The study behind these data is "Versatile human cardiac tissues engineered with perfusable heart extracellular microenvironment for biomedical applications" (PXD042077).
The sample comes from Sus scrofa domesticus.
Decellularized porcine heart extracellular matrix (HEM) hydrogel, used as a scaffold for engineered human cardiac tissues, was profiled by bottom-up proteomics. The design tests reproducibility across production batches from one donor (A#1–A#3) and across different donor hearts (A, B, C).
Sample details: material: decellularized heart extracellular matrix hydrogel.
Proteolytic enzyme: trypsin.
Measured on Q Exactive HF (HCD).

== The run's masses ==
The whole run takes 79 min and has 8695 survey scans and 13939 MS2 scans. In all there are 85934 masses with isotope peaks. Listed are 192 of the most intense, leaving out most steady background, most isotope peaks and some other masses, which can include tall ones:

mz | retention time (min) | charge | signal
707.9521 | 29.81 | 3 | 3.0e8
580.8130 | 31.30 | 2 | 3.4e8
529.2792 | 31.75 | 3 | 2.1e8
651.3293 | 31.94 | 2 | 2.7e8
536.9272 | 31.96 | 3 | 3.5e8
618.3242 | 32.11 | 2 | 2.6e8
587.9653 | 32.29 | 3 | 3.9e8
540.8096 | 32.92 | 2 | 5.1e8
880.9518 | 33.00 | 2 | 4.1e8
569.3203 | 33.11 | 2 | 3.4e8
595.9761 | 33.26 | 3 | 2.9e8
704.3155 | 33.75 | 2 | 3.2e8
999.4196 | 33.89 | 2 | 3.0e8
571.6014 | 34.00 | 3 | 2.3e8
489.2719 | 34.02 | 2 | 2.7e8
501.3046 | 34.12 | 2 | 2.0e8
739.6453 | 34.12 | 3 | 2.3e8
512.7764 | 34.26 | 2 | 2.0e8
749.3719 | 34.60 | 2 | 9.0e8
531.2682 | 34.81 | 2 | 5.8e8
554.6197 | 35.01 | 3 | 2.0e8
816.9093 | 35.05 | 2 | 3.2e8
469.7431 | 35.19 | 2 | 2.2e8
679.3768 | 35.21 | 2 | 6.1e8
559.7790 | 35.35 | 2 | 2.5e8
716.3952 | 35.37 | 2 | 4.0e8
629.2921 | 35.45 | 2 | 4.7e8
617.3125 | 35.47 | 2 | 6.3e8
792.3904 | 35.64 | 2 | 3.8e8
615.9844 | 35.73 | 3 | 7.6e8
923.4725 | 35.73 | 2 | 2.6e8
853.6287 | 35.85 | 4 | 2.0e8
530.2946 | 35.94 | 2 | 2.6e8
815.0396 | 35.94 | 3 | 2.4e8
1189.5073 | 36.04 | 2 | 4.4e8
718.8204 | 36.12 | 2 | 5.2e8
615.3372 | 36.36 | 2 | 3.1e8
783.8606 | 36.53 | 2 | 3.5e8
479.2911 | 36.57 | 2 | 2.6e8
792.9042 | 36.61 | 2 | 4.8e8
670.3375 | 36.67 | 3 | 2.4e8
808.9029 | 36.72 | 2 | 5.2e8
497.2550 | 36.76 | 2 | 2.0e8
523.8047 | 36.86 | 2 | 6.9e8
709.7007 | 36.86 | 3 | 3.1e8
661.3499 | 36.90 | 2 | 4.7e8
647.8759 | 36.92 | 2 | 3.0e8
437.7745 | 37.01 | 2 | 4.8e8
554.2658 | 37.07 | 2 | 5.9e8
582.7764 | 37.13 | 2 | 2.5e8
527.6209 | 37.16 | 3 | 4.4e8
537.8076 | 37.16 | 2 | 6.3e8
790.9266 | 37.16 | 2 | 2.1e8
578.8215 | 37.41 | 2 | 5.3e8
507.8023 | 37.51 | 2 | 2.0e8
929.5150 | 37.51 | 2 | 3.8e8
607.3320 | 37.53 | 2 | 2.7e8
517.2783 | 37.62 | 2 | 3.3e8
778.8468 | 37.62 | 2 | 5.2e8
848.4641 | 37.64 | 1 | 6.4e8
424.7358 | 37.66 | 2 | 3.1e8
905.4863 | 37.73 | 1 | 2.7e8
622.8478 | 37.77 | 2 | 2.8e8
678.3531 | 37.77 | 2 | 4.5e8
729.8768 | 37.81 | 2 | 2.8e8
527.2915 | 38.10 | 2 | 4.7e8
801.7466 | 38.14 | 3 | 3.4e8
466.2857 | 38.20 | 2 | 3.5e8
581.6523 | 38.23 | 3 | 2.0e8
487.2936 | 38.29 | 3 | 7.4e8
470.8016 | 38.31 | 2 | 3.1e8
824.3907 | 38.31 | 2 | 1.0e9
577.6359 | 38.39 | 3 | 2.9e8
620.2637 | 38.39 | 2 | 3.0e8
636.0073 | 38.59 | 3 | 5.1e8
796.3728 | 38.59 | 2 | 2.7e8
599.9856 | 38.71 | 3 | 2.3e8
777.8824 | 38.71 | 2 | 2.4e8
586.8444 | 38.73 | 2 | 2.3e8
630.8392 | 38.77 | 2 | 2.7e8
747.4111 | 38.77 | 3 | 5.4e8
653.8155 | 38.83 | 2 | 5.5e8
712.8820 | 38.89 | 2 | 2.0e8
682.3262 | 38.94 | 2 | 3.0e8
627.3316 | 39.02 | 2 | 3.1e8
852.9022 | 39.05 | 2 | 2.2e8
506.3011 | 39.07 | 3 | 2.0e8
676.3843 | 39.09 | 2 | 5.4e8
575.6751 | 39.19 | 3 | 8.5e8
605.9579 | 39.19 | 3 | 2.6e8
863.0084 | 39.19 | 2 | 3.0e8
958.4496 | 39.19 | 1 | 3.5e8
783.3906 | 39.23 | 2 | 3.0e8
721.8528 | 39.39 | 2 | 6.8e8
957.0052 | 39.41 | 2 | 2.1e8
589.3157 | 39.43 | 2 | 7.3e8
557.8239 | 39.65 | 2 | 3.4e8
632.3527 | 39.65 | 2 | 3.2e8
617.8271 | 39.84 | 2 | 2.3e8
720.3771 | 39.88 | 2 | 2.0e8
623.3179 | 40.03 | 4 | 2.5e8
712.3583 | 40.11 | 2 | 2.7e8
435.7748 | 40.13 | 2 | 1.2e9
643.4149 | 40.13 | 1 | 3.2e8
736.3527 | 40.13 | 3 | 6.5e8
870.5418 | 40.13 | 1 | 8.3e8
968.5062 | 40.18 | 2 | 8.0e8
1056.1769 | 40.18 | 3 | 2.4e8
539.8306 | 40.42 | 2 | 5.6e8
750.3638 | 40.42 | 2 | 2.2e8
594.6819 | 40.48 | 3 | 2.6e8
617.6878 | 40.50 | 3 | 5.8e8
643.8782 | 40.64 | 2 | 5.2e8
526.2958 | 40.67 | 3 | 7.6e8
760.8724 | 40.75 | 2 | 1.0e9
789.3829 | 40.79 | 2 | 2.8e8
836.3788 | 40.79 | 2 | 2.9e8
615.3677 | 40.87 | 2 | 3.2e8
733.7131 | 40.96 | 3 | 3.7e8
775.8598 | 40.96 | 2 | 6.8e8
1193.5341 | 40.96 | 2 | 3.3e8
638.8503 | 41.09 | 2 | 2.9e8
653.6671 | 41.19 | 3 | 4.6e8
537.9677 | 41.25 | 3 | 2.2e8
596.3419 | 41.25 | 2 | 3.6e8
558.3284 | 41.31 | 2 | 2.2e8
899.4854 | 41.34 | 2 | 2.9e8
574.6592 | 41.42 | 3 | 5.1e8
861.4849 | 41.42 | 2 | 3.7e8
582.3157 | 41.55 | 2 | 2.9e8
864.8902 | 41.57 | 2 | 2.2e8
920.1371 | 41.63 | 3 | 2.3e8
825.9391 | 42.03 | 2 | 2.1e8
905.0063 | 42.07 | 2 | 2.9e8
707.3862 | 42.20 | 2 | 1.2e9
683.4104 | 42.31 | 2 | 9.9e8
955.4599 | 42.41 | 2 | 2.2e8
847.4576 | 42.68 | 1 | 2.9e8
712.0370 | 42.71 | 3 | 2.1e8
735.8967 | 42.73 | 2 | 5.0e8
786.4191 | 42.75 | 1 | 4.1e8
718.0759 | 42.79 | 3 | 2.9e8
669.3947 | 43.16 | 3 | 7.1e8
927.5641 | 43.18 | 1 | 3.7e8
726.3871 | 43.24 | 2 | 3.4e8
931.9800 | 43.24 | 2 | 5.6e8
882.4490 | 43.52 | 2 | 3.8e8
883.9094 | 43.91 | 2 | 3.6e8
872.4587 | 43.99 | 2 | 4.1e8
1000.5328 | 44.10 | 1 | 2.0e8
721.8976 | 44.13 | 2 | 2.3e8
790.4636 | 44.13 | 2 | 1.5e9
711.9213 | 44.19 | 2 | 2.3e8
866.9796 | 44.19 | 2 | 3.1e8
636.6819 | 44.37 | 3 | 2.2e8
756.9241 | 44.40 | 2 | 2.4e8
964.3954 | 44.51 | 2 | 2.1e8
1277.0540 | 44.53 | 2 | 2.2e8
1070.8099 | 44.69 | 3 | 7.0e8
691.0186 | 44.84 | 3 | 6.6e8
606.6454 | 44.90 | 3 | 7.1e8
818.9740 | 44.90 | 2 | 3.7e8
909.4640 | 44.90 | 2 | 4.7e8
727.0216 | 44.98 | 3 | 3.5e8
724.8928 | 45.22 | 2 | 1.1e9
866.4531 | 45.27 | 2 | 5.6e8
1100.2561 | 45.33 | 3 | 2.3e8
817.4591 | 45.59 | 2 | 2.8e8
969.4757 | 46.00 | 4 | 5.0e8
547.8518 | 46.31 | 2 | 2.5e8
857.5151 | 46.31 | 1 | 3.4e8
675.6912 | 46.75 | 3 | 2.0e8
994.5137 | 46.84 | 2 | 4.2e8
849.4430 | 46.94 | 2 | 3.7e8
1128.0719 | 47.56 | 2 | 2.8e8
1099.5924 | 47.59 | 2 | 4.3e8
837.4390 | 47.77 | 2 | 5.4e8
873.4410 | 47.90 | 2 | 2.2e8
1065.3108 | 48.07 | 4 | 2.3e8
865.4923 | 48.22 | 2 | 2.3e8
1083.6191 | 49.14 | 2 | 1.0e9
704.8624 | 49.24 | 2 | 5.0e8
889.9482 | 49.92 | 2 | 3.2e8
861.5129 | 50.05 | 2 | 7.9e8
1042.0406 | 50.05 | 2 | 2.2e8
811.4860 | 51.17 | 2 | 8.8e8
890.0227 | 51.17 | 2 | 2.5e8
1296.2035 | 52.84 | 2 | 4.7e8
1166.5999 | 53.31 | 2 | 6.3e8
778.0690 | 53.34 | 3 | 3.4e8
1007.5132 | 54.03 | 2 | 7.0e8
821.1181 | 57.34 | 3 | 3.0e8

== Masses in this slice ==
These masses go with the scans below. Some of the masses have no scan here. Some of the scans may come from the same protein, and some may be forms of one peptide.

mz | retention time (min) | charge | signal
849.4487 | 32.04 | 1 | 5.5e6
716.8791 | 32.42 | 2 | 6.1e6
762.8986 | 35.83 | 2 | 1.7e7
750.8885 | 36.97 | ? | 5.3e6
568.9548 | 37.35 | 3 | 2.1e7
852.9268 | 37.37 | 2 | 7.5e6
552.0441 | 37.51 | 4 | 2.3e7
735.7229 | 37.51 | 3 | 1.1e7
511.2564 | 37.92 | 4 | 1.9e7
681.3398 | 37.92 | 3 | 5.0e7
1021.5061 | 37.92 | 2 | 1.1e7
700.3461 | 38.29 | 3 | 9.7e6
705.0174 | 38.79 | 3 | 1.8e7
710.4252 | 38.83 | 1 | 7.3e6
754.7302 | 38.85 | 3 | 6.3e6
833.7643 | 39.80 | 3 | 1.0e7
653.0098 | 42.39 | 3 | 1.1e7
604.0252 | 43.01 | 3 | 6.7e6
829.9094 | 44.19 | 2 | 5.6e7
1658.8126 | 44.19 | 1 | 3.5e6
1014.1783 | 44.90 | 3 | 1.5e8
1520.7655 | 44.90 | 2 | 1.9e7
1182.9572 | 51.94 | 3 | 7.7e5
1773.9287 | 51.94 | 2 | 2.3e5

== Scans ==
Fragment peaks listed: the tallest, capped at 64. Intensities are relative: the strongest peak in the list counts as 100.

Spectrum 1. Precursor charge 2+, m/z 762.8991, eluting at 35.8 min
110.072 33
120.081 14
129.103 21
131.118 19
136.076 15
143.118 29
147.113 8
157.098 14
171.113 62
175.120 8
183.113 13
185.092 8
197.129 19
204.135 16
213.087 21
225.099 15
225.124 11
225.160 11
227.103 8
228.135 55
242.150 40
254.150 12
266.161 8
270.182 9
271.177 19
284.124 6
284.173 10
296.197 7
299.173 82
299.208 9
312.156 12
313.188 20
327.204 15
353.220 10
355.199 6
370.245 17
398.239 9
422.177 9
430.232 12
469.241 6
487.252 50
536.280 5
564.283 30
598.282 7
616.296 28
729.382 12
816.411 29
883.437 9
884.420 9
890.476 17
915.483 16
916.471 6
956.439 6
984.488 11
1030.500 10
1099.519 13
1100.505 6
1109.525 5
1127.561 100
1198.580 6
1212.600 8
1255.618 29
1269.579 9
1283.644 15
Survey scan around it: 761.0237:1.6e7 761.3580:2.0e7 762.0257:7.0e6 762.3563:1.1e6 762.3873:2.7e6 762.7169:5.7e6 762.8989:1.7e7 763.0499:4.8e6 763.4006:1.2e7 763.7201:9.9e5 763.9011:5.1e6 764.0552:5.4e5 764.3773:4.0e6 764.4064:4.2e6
Peak assignments: {"y1 +K": 147.113, "y2 +G": 204.135, "y4 +PE": 430.232, "y5 +G": 487.252, "y6 +E": 616.296, "y7 +I": 729.382, "y8 +S": 816.411, "y9 +V": 915.483, "y10 +D": 1030.500, "y11 +P": 1127.561, "y11^2": 564.283, "y13 +GA": 1255.618, "b2 +VA": 171.113, "b3 +V": 270.182, "b4 +G": 327.204, "b5 +A": 398.239, "y1-H2O": 129.103, "y5-H2O": 469.241, "y6-H2O": 598.282, "a2": 143.118, "a4": 299.208, "a5": 370.245, "int VG": 157.098, "int PD-CO": 185.092, "int PD": 213.087, "int PE": 227.103, "int AVG": 228.135, "int APD": 284.124, "int AVGA": 299.173, "int PDV": 312.156}
Peptide call: VAVGAPDVSIEGPEGK, 0.99

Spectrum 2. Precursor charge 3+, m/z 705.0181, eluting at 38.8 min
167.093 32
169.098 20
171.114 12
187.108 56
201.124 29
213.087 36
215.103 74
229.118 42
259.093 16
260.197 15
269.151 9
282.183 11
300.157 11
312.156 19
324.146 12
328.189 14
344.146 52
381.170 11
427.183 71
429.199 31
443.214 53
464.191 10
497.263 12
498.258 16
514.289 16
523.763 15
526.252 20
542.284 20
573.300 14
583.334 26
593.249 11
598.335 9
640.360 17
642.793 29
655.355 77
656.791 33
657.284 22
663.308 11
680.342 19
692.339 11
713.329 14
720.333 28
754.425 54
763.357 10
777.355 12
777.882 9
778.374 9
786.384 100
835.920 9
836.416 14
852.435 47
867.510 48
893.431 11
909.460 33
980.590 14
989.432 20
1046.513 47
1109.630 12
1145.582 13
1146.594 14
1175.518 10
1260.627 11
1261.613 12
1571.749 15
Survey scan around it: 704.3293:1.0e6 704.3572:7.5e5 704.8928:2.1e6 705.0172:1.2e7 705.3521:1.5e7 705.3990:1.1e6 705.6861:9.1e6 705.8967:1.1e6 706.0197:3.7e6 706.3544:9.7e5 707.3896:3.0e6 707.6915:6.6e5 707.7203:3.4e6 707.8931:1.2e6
Peak assignments: {"y2 +LK": 260.197, "y4 +WH[Carbamidomethyl]": 640.360, "y6 +PD": 852.435, "y7 +G": 909.460, "y8 +H": 1046.513, "y8^2": 523.763, "y9 +V": 1145.582, "y9^2": 573.300, "y10 +D": 1260.627, "y11^2 +V": 680.342, "y13 +PD": 1571.749, "y13^2": 786.384, "y14^2 +V": 835.920, "y15^2 +D": 893.431, "b2 +VD": 215.103, "b3 +I": 328.189, "b4 +D": 443.214, "b5 +V": 542.284, "b12": 1261.613, "y13-NH3^2": 777.882, "a2": 187.108, "a5": 514.289, "int DVP": 312.156, "int DID": 344.146, "int DVPD": 427.183, "int DVDV": 429.199, "int PDVDV": 526.252, "int PDWH[Carbamidomethyl]": 593.249, "int PDVDVH": 663.308, "y14^2+i": 836.416, "y9+i": 1146.594}
Peptide call: VDIDVPDVDVHGPDWH[Carbamidomethyl]LK, 0.65; VDIDVPDVDVHGPD[Carbamidomethyl]WHLK, 0.05; anything else, 0.30

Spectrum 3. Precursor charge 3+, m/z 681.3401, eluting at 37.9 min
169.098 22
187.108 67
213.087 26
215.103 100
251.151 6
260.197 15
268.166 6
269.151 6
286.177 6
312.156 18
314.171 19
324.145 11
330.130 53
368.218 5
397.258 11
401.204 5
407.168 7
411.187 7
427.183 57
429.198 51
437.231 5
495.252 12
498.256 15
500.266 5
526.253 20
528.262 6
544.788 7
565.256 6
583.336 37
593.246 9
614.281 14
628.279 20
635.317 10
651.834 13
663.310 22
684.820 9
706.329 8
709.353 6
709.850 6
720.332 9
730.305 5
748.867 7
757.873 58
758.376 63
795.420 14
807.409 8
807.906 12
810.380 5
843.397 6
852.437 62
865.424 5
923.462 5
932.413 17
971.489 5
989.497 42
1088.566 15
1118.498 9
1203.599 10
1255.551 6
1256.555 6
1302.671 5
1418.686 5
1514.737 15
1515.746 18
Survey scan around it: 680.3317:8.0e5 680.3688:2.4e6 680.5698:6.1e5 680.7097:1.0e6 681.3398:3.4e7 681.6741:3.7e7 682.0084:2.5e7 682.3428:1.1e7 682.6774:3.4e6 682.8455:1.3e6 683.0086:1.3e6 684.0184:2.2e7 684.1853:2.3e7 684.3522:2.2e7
Peak assignments: {"y2 +LK": 260.197, "y3 +H": 397.258, "y4 +W": 583.336, "y6 +PD": 795.420, "y7 +G": 852.437, "y8 +H": 989.497, "y8^2": 495.252, "y9 +V": 1088.566, "y9^2": 544.788, "y10 +D": 1203.599, "y11 +V": 1302.671, "y11^2": 651.834, "y12^2 +D": 709.353, "y13 +P": 1514.737, "y13^2": 757.873, "y14^2 +V": 807.409, "b2 +VD": 215.103, "b3 +V": 314.171, "b4 +D": 429.198, "b5 +V": 528.262, "y8-H2O": 971.489, "y13-H2O^2": 748.867, "b4-H2O": 411.187, "a2": 187.108, "a3": 286.177, "a4": 401.204, "int PD": 213.087, "int HL": 251.151, "int DVP": 312.156, "int WH": 324.145, "int DVD": 330.130, "int HGPD": 407.168, "int DVPD": 427.183, "int WHL": 437.231, "int PDVDV": 526.253, "int PDVDVH": 663.310, "y12^2+i": 709.850, "y13^2+i": 758.376, "y14^2+i": 807.906, "y13+i": 1515.746}
Peptide call: VDVDVPDVDVHGPDWHLK, 0.99

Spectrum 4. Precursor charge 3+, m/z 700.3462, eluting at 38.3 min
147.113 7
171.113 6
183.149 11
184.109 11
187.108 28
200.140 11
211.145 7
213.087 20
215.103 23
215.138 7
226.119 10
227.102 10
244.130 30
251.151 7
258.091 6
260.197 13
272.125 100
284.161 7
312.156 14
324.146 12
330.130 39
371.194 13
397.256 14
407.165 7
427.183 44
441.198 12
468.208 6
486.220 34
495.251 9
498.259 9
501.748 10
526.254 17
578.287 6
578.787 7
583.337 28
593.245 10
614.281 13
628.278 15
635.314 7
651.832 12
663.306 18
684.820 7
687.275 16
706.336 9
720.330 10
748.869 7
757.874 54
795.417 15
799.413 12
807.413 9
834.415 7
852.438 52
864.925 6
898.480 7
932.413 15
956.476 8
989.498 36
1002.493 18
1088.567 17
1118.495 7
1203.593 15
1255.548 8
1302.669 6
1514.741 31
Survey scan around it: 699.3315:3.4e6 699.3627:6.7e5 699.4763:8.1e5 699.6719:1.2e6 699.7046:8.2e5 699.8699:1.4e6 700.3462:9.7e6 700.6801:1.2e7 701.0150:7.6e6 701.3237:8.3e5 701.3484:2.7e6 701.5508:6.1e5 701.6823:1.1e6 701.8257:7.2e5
Relative to scan 3, this peptide measures about 57.02 Da heavier. Recurring here: scan 3's y8^2, y9, y10, y11, y11^2, y13, y13^2 and y14^2. Moved by the same mass: scan 3's b2 to 272.125, b3 to 371.194, b4 to 486.220.
Peak assignments: {"y1 +K": 147.113, "y2 +L": 260.197, "y3 +H": 397.256, "y4 +W": 583.337, "y6 +PD": 795.417, "y7 +G": 852.438, "y8 +H": 989.498, "y8^2": 495.251, "y9 +V": 1088.567, "y10 +D": 1203.593, "y11 +V": 1302.669, "y11^2": 651.832, "y13 +PD": 1514.741, "y13^2": 757.874, "y14^2 +V": 807.413, "y15^2 +D": 864.925, "b2 +[Carbamidomethyl]-VD": 272.125, "b3 +V": 371.194, "b4 +D": 486.220, "y13-H2O^2": 748.869, "b4-H2O": 468.208, "a2": 244.130, "int DV-CO": 187.108, "int PD": 213.087, "int DV": 215.103, "int HL": 251.151, "int DVP": 312.156, "int WH": 324.146, "int DVD": 330.130, "int HGPD": 407.165, "int DVPD": 427.183, "int PDVDV": 526.254}
Peptide call: [Carbamidomethyl]-VDVDVPDVDVHGPDWHLK, 0.70; anything else, 0.30

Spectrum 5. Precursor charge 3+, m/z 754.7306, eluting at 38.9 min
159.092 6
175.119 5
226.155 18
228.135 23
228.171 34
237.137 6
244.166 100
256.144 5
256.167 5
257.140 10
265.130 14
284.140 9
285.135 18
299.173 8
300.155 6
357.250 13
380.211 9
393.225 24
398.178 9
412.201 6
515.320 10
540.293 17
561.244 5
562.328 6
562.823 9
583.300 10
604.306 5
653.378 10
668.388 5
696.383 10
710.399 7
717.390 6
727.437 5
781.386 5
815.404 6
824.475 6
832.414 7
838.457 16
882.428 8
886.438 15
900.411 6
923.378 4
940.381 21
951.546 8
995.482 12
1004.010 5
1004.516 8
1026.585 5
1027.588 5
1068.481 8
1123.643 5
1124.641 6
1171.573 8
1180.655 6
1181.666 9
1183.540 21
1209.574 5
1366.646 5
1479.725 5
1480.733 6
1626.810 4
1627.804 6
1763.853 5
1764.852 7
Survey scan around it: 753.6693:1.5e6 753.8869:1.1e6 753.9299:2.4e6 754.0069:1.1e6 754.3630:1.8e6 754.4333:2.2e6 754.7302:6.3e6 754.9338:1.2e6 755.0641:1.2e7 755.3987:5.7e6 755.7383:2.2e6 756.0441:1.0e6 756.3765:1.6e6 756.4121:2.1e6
Peak assignments: {"y2 +PK": 244.166, "y7": 900.411, "y9 +PW": 1183.540, "y16^2": 1004.010, "b2 +[Carbamidomethyl]-VV": 256.167, "b3 +H": 393.225, "b4 +F": 540.293, "b5 +L": 653.378, "b6 +G": 710.399, "b7 +Q": 838.457, "b8 +I": 951.546, "y2-H2O": 226.155, "y8-H2O": 1068.481, "a2": 228.171, "int VH": 237.137, "int PW-CO": 256.144, "int HF-CO": 257.140, "int PW": 284.140, "int HF": 285.135, "int LGQ": 299.173, "int PWNY": 561.244, "immonium W": 159.092, "y16^2+i": 1004.516}
Peptide call: [Carbamidomethyl]-VVHFLGQIKPWNYTYDPK, 0.70; anything else, 0.30

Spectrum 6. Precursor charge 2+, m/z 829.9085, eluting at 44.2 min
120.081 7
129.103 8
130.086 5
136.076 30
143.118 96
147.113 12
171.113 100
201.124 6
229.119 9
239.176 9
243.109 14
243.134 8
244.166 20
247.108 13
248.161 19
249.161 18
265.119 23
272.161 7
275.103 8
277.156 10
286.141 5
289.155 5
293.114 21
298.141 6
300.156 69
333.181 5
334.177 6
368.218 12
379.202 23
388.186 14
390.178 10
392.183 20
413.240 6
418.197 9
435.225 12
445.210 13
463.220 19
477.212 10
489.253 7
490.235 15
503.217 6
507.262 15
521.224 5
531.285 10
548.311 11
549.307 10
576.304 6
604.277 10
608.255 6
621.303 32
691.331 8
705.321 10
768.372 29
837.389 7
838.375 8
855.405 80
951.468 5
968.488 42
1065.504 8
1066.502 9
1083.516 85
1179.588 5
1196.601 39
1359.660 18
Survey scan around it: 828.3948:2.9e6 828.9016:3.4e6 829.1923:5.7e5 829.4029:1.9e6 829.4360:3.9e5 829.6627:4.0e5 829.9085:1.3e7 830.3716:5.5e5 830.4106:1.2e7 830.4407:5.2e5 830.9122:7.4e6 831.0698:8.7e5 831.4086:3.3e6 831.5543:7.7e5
Peak assignments: {"y1 +K": 147.113, "y2 +T": 248.161, "y3 +M": 379.202, "y4 +Q": 507.262, "y5 +N": 621.303, "y6 +F": 768.372, "y7 +S": 855.405, "y8 +L": 968.488, "y9 +D": 1083.516, "y10 +L": 1196.601, "y11 +Y": 1359.660, "b2 +GL": 171.113, "b3 +E": 300.156, "b4 +Y": 463.220, "b5 +L": 576.304, "b6 +D": 691.331, "y1-H2O": 129.103, "y1-NH3": 130.086, "y4-H2O": 489.253, "y4-NH3": 490.235, "y5-NH3": 604.277, "y7-H2O": 837.389, "y7-NH3": 838.375, "y8-NH3": 951.468, "y9-H2O": 1065.504, "b4-H2O": 445.210, "a2": 143.118, "a3": 272.161, "a4": 435.225, "a5": 548.311, "int LS": 201.124, "int LD": 229.119, "int NQ": 243.109, "int LE": 243.134, "int YL-CO": 249.161, "int EY-CO": 265.119, "int EY-H2O": 275.103, "int YL": 277.156, "int EY": 293.114, "int FNQ": 390.178, "int YLD": 392.183, "int SFNQ": 477.212, "int EYLD": 521.224, "immonium F": 120.081, "immonium Y": 136.076, "y9-H2O+i": 1066.502}
Peptide call: GLEYLDLSFNQMTK, 0.99

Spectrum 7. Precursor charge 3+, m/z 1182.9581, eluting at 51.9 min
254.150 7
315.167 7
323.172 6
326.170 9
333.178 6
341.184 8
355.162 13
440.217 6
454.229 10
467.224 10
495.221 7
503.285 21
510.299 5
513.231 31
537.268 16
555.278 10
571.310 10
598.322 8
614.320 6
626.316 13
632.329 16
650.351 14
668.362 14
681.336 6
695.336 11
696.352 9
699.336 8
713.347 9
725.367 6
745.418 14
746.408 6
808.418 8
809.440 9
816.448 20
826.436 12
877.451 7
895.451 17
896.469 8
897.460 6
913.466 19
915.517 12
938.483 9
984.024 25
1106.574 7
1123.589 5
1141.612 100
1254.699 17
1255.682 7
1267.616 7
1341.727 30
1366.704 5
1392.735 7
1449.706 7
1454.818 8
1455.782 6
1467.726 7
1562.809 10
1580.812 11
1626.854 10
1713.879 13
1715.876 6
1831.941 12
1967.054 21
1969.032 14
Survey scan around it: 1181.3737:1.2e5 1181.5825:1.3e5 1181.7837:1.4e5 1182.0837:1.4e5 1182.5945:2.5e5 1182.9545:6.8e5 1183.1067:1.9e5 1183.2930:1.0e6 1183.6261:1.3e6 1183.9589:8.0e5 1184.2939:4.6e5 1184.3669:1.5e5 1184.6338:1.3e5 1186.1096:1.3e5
Peak assignments: {"y3 +EGK": 333.178, "y5 +GL": 503.285, "y6 +E": 632.329, "y7 +L": 745.418, "y8 +A": 816.448, "y9 +V": 915.517, "y11 +PE": 1141.612, "y11^2": 571.310, "y12 +L": 1254.699, "y13 +S": 1341.727, "y14 +I": 1454.818, "y16 +GD": 1626.854, "y17 +S": 1713.879, "y20 +PGV": 1967.054, "y20^2": 984.024, "b8": 699.336, "b10 +TL": 913.466, "b14": 1267.616, "b15 +V": 1366.704, "b16 +T": 1467.726, "b17 +L": 1580.812, "y3-H2O": 315.167, "y6-H2O": 614.320, "y11-H2O": 1123.589, "b6-H2O": 467.224, "b10-H2O": 895.451, "b16-H2O": 1449.706, "b17-H2O": 1562.809, "int PGV": 254.150, "int PEV": 326.170, "int PGVS": 341.184, "int PAGE": 355.162, "int PAGEV": 454.229, "int PGVSGD": 513.231, "int PAGEVT": 555.278}
Peptide call: GEGAGIDVTLPAGEVTLPGVSGDISLPEVALEGLEGK, 0.99

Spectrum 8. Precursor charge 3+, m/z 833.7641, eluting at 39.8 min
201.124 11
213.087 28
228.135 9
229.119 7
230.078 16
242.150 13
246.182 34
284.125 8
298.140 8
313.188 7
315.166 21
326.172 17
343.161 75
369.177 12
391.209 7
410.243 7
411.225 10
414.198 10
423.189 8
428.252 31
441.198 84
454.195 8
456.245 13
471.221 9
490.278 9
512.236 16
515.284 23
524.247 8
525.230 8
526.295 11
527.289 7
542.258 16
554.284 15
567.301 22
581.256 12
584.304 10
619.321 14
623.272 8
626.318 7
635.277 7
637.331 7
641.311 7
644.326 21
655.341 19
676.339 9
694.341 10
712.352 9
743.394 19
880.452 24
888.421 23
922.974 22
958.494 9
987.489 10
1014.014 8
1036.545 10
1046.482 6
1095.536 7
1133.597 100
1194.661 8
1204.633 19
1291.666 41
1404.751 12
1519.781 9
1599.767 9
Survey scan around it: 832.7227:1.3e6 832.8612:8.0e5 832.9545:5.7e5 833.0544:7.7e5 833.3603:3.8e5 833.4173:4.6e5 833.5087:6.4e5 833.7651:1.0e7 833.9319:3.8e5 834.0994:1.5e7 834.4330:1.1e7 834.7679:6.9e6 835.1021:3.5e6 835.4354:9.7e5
Peak assignments: {"y2 +VK": 246.182, "y5 +GPD": 515.284, "y6 +E": 644.326, "y7 +V": 743.394, "y8 +H": 880.452, "y10 +GV": 1036.545, "y11 +P": 1133.597, "y11^2": 567.301, "y12 +A": 1204.633, "y13 +S": 1291.666, "y14 +I": 1404.751, "y15 +D": 1519.781, "y18^2 +PDL": 922.974, "y19^2 +A": 958.494, "b3 +LGG": 228.135, "b4 +D": 343.161, "b5 +I": 456.245, "b6 +Q": 584.304, "b7 +A": 655.341, "b11": 1095.536, "y6-H2O": 626.318, "y20-NH3^2": 1014.014, "b7-H2O": 637.331, "a4": 315.166, "a5": 428.252, "int IS": 201.124, "int PD": 213.087, "int DI": 229.119, "int GGD": 230.078, "int IQ": 242.150, "int APD": 284.125, "int IQA": 313.188, "int PDL": 326.172, "int GPDV": 369.177, "int PGVH": 391.209, "int IQAP": 410.243, "int GDIQ": 414.198, "int PDLD": 441.198, "int PGVHV": 490.278, "int PDLDI": 554.284, "int PGVHVE": 619.321, "int PDLDIS": 641.311}
Peptide call: LGGDIQAPDLDISAPGVHVEGPDVK, 0.99

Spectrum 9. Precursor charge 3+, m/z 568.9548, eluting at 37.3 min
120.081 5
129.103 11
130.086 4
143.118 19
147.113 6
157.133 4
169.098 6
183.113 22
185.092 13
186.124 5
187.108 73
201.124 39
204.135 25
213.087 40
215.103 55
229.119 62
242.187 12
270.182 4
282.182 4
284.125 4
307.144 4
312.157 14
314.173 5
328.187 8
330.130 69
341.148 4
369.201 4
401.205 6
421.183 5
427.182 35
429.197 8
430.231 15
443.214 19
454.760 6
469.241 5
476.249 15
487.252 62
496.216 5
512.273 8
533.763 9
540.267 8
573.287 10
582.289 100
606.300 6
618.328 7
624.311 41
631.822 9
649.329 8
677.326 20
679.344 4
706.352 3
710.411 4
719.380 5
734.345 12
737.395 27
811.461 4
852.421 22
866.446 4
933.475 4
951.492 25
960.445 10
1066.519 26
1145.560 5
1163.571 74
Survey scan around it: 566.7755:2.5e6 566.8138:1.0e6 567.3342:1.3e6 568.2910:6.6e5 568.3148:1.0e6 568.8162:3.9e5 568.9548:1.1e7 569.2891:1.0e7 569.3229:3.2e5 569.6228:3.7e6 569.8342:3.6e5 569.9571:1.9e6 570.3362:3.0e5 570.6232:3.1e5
Peak assignments: {"y1 +K": 147.113, "y2 +G": 204.135, "y4 +PE": 430.231, "y5 +G": 487.252, "y6 +H": 624.311, "y7 +I": 737.395, "y7^2": 369.201, "y8 +D": 852.421, "y9 +V": 951.492, "y9^2": 476.249, "y10 +D": 1066.519, "y10^2": 533.763, "y11 +P": 1163.571, "y11^2": 582.289, "y12^2 +V": 631.822, "b2 +ID": 229.119, "b3 +V": 328.187, "b4 +D": 443.214, "y1-H2O": 129.103, "y1-NH3": 130.086, "y2-H2O": 186.124, "y2-NH3": 187.108, "y5-H2O": 469.241, "y6-H2O": 606.300, "y7-H2O": 719.380, "y9-H2O": 933.475, "y11-H2O": 1145.560, "y11-H2O^2": 573.287, "a2": 201.124, "int PD-CO": 185.092, "int PD": 213.087, "int DV": 215.103, "int GPE": 284.125, "int DVP": 312.157, "int VDV": 314.173, "int DVD": 330.130, "int GPEG": 341.148, "int HGPE": 421.183, "int DVPD": 427.182, "int DVDV": 429.197, "int PDVDI": 540.267, "int PDVDIH": 677.326}
Peptide call: IDVDVPDVDIHGPEGK, 0.99

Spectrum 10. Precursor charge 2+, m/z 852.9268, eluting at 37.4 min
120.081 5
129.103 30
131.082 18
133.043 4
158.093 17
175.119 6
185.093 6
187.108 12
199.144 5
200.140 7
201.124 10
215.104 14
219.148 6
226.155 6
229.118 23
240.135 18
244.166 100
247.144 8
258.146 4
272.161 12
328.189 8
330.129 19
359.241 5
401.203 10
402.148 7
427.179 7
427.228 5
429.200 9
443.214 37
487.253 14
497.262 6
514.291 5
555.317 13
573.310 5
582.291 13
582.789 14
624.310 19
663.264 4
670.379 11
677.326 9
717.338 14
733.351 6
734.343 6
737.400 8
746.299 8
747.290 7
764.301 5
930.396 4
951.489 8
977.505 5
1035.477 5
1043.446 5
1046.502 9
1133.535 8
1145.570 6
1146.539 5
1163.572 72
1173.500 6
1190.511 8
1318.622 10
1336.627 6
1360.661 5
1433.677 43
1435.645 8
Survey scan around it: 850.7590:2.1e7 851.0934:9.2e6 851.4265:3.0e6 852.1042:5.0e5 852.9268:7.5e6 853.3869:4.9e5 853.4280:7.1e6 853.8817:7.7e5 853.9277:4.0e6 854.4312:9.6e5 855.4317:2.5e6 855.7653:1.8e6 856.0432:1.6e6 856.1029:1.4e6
Same neutral mass as scan 9, at another charge and at about the same time. The peaks in common include that scan's b3, b4, y5, y6, y7, y9, y11 and y11^2.
Peak assignments: {"y5": 487.253, "y6 +H": 624.310, "y7 +I": 737.400, "y9 +VD": 951.489, "y11 +PD": 1163.572, "y11^2": 582.291, "b2 +ID": 229.118, "b3 +V": 328.189, "b4 +D": 443.214, "y1-H2O": 129.103, "y2-NH3": 187.108, "y11-H2O": 1145.570, "y11-NH3": 1146.539, "y13-NH3": 1360.661, "a2": 201.124, "int DVD": 330.129, "int DVDV": 429.200, "int PDVDIH": 677.326, "y11^2+i": 582.789}
Peptide call: IDVDVPDVDIHGPEGK, 0.99

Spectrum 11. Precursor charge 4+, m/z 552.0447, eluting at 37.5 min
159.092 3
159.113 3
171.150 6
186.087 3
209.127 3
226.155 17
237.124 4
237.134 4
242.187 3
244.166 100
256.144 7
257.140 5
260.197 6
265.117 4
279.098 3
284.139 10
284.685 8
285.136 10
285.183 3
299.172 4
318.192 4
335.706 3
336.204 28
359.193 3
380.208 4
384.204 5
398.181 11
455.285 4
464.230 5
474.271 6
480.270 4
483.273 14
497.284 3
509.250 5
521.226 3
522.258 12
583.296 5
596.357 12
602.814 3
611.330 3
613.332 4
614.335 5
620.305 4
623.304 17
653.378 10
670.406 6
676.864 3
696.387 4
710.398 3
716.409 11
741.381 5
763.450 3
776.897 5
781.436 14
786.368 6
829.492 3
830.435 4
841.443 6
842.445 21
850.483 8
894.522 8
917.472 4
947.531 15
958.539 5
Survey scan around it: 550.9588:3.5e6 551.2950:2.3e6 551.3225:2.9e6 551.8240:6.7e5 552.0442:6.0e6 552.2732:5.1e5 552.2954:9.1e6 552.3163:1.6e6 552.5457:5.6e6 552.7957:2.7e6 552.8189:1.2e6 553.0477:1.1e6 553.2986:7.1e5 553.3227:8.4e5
Peak assignments: {"y2 +PK": 244.166, "y3 +D": 359.193, "y4 +Y": 522.258, "y5 +T": 623.304, "y6 +Y": 786.368, "y12^2": 776.897, "b3 +VVH": 336.204, "b4 +F": 483.273, "b5 +L": 596.357, "b6 +G": 653.378, "b7 +Q": 781.436, "b8 +I": 894.522, "b12^2": 710.398, "y2-H2O": 226.155, "b3-H2O": 318.192, "a2": 171.150, "int GQ": 186.087, "int YT-CO": 237.124, "int VH": 237.134, "int IK": 242.187, "int PW-CO": 256.144, "int HF-CO": 257.140, "int YT": 265.117, "int YD": 279.098, "int PW": 284.139, "int HF": 285.136, "int LGQ": 299.172, "int VHF": 384.204, "int PWN": 398.181, "immonium W": 159.092}
Peptide call: VVHFLGQIKPWNYTYDPK, 0.99

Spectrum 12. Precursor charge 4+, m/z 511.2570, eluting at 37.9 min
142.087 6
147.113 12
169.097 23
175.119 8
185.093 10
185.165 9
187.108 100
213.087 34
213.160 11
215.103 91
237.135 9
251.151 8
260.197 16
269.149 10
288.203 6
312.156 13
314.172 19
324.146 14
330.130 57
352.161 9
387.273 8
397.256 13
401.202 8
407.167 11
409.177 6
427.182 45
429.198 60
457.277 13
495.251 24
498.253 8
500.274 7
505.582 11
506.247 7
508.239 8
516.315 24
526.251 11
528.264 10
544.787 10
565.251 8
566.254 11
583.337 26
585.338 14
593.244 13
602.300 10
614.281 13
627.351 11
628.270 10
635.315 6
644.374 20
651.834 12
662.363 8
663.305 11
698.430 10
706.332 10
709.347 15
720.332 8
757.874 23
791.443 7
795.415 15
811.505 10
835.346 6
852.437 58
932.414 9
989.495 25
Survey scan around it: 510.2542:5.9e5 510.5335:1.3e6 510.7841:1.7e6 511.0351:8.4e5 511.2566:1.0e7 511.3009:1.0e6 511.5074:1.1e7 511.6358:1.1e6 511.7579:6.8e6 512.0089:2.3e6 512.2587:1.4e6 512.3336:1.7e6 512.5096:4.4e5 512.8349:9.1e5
Same neutral mass as scan 3, in a different charge state and at about the same time. Recurring here: scan 3's y6, y7, y8, y8^2, y9^2, y11^2, y12^2 and y13^2.
Peak assignments: {"y1 +K": 147.113, "y2 +L": 260.197, "y3 +H": 397.256, "y4 +W": 583.337, "y6 +PD": 795.415, "y7 +G": 852.437, "y8 +H": 989.495, "y8^2": 495.251, "y9^2 +V": 544.787, "y10^2 +D": 602.300, "y11^2 +V": 651.834, "y12^2 +D": 709.347, "y13^2 +P": 757.874, "y13^3": 505.582, "b2 +VD": 215.103, "b3 +V": 314.172, "b4 +D": 429.198, "b5 +V": 528.264, "a2": 187.108, "a4": 401.202, "a5": 500.274, "int PD-CO": 185.093, "int PD": 213.087, "int VH": 237.135, "int HL": 251.151, "int DVP": 312.156, "int WH": 324.146, "int DVD": 330.130, "int DVH": 352.161, "int HGPD": 407.167, "int DVPD": 427.182, "int PDVDV": 526.251}
Peptide call: VDVDVPDVDVHGPDWHLK, 0.99

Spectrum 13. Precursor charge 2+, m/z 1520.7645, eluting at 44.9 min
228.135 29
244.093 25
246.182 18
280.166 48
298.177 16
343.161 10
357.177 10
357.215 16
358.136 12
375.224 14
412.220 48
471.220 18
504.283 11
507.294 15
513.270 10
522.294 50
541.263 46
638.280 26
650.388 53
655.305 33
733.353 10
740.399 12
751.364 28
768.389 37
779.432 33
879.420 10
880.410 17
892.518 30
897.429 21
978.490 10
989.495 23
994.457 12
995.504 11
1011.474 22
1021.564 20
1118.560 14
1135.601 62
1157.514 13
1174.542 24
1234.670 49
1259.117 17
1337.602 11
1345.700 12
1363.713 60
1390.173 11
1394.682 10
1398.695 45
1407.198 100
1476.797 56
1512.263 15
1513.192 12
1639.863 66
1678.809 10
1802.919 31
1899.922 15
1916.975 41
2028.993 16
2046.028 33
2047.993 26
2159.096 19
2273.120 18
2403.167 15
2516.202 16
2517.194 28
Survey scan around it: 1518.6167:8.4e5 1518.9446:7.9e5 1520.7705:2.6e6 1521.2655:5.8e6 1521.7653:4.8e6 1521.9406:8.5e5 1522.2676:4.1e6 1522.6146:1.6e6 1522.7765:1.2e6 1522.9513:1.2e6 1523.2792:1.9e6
Peak assignments: {"y2 +VK": 246.182, "y3 +E": 375.224, "y4 +F": 522.294, "y5 +K": 650.388, "y6 +E": 779.432, "y7 +L": 892.518, "y8 +E": 1021.564, "y9 +N": 1135.601, "y10 +V": 1234.670, "y11 +E": 1363.713, "y12 +L": 1476.797, "y13 +Y": 1639.863, "y14 +Y": 1802.919, "y15 +N": 1916.975, "y16 +E": 2046.028, "y17 +L": 2159.096, "y18 +N": 2273.120, "y20 +NE": 2516.202, "y23^2 +PTV": 1407.198, "b2 +NI": 228.135, "b7": 768.389, "y3-H2O": 357.215, "y4-H2O": 504.283, "y11-H2O": 1345.700, "y16-NH3": 2028.993, "y23-NH3^2": 1398.695, "b5-H2O": 507.294, "b7-NH3": 751.364, "b9-NH3": 978.490, "a7": 740.399, "prec-NH3^2": 1512.263, "int NE": 244.093, "int PTV-H2O": 280.166, "int PTV": 298.177, "int VNE": 343.161, "int ENL": 357.177, "int NEN": 358.136, "int PTVN": 412.220, "int NENL": 471.220, "int PTVNE": 541.263, "int PTVNEN": 655.305, "y20+i": 2517.194}
Peptide call: NIPTVNENLENYYLEVNELEKFEVK, 0.99

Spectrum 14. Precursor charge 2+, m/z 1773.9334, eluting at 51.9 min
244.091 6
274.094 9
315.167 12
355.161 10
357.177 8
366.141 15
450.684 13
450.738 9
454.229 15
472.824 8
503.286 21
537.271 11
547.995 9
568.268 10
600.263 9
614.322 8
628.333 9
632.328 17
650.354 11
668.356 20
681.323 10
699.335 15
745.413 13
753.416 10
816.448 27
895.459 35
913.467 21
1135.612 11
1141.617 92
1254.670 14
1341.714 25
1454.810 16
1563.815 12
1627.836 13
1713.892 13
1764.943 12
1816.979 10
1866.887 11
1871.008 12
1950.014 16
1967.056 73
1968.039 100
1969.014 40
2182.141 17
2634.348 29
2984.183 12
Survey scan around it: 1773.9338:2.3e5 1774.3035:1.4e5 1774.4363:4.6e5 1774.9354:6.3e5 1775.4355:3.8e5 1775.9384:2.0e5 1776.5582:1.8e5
The same neutral mass as scan 7, at another charge and at about the same time. Shared peaks include that scan's y6, y7, y8, y11, y13, y14, y17 and y20.
Peak assignments: {"y5": 503.286, "y6 +E": 632.328, "y7 +L": 745.413, "y8 +A": 816.448, "y11 +PEV": 1141.617, "y12 +L": 1254.670, "y13 +S": 1341.714, "y14 +I": 1454.810, "y17 +SGD": 1713.892, "y20 +PGV": 1967.056, "y27": 2634.348, "b3 +GEG": 244.091, "b7": 600.263, "b8 +V": 699.335, "b10 +TL": 913.467, "y3-H2O": 315.167, "y6-H2O": 614.322, "y20-NH3": 1950.014, "b8-H2O": 681.323, "b10-H2O": 895.459, "prec-H2O^2": 1764.943, "int PAGE": 355.161, "int AGID": 357.177, "int PAGEV": 454.229}
Peptide call: GEGAGIDVTLPAGEVTLPGVSGDISLPEVALEGLEGK, 0.90

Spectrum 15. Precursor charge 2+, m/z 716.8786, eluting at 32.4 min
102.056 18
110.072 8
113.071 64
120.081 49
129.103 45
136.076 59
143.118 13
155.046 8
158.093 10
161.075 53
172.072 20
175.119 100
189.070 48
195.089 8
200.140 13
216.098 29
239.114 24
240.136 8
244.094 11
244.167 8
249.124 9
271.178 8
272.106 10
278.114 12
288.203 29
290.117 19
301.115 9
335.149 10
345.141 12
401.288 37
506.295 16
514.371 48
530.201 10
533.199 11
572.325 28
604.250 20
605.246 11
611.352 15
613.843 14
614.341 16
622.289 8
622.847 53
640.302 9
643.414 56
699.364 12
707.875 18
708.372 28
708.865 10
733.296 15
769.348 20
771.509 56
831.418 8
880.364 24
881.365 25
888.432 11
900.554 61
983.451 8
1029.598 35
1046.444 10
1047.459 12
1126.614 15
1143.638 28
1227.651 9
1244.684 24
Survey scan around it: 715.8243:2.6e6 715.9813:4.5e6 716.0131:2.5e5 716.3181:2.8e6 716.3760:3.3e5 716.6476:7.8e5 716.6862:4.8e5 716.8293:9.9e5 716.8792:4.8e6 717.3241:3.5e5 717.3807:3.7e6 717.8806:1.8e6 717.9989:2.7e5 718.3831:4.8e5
Peak assignments: {"y1 +R": 175.119, "y2 +I": 288.203, "y3 +L": 401.288, "y4 +I": 514.371, "y5 +E": 643.414, "y6 +K": 771.509, "y7 +E": 900.554, "y8 +E": 1029.598, "y9 +N": 1143.638, "y9^2": 572.325, "y10 +T": 1244.684, "y10^2": 622.847, "b2 +GM": 189.070, "b3 +T": 290.117, "b5 +NE": 533.199, "y1-NH3": 158.093, "y2-NH3": 271.178, "y8-H2O^2": 506.295, "y9-NH3": 1126.614, "y10-NH3": 1227.651, "y10-H2O^2": 613.843, "b3-H2O": 272.106, "a2": 161.075, "prec-H2O^2": 707.875, "int TN": 216.098, "int NE": 244.094, "int TNE": 345.141, "immonium E": 102.056, "y10-H2O^2+i": 614.341, "prec-H2O^2+i": 708.372}
Peptide call: GMTNEEKEILIR, 0.99

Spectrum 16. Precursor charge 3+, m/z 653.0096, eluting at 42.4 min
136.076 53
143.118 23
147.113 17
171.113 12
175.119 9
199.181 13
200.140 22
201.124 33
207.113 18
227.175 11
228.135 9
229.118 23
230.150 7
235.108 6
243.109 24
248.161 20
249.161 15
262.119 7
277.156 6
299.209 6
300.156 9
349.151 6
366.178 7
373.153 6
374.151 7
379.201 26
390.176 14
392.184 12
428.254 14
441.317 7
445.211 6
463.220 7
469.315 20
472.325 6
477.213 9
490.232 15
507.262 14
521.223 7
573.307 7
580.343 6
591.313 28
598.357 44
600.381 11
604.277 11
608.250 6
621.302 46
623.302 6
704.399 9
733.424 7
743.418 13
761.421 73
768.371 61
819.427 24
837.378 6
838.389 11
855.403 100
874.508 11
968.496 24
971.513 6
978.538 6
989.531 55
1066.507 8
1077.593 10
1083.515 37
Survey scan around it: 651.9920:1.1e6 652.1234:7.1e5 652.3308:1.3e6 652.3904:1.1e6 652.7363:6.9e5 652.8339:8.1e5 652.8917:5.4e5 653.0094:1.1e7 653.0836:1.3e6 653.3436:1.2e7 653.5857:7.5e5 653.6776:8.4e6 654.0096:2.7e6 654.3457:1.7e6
Compared with scan 6, this peptide measures about 298.20 Da heavier. Recurring here: that scan's y2, y3, y4, y5, y6, y7, y8 and y9. Shifted by that mass: that scan's b3 to 598.357 (b6 here), b4 to 761.421 (b7 here), b5 to 874.508 (b8 here), b6 to 989.531 (b9 here).
Peak assignments: {"y1 +K": 147.113, "y2 +T": 248.161, "y3 +M": 379.201, "y4 +Q": 507.262, "y5 +N": 621.302, "y6 +F": 768.371, "y7 +S": 855.403, "y8 +L": 968.496, "y9 +D": 1083.515, "b2 +GL": 171.113, "b3 +K": 299.209, "b5 +GL": 469.315, "b6 +E": 598.357, "b7 +Y": 761.421, "b8 +L": 874.508, "b9 +D": 989.531, "y2-H2O": 230.150, "y4-NH3": 490.232, "y5-NH3": 604.277, "b6-H2O": 580.343, "b7-H2O": 743.418, "b9-H2O": 971.513, "a2": 143.118, "a5": 441.317, "a7": 733.424, "int LS": 201.124, "int SF-CO": 207.113, "int LD": 229.118, "int SF": 235.108, "int NQ": 243.109, "int YL-CO": 249.161, "int FN": 262.119, "int YL": 277.156, "int GLE": 300.156, "int SFN": 349.151, "int NQM": 374.151, "int FNQ": 390.176, "int YLD": 392.184, "int KGLE": 428.254, "int GLEY": 463.220, "int SFNQ": 477.213, "int EYLD": 521.223, "immonium Y": 136.076}
Peptide call: GLKGLEYLDLSFNQMTK, 0.99

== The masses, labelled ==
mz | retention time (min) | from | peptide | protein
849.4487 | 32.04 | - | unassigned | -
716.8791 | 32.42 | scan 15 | GMTNEEKEILIR | POSTN
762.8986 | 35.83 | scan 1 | VAVGAPDVSIEGPEGK | AHNAK
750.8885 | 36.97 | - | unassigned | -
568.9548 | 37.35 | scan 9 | IDVDVPDVDIHGPEGK | AHNAK
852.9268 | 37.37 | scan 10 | IDVDVPDVDIHGPEGK | AHNAK
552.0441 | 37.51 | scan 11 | VVHFLGQIKPWNYTYDPK | glycogenin glucosyltransferase (A0A480PWJ1)
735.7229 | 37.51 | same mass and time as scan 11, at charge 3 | VVHFLGQIKPWNYTYDPK | glycogenin glucosyltransferase (A0A480PWJ1)
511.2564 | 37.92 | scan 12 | VDVDVPDVDVHGPDWHLK | AHNAK
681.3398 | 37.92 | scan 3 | VDVDVPDVDVHGPDWHLK | AHNAK
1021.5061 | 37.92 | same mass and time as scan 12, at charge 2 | VDVDVPDVDVHGPDWHLK | AHNAK
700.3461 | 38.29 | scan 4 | [Carbamidomethyl]-VDVDVPDVDVHGPDWHLK (uncertain) | AHNAK, if the peptide is right
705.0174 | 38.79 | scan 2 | VDIDVPDVDVHGPDWH[Carbamidomethyl]LK (uncertain) | AHNAK, if the peptide is right
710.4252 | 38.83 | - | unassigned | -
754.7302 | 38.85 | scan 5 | [Carbamidomethyl]-VVHFLGQIKPWNYTYDPK (uncertain) | glycogenin glucosyltransferase (A0A480PWJ1), if the peptide is right
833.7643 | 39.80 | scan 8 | LGGDIQAPDLDISAPGVHVEGPDVK | AHNAK
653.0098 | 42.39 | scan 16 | GLKGLEYLDLSFNQMTK | LUM
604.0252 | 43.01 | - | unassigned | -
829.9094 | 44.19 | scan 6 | GLEYLDLSFNQMTK | LUM
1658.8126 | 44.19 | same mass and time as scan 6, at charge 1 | GLEYLDLSFNQMTK | LUM
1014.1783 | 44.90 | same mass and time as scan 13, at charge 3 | NIPTVNENLENYYLEVNELEKFEVK | LUM
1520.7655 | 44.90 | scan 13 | NIPTVNENLENYYLEVNELEKFEVK | LUM
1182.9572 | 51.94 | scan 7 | GEGAGIDVTLPAGEVTLPGVSGDISLPEVALEGLEGK | AHNAK
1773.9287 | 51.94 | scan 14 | GEGAGIDVTLPAGEVTLPGVSGDISLPEVALEGLEGK | AHNAK

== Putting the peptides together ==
- Scans 1, 3, 7, 8, 9, 10, 12 and 14: 5 peptides of AHNAK nucleoprotein (AHNAK, A0ABB5UP96). These scans cover residues 446-482, 731-748, 784-799, 3370-3385 and 5353-5377 of its 6127 residues. Scans 2 and 4 may belong here too.
- Scans 6, 13 and 16: 3 peptides of Lumican (LUM, A0A8D1H059). These scans cover residues 194-210 and 280-304 of its 350 residues.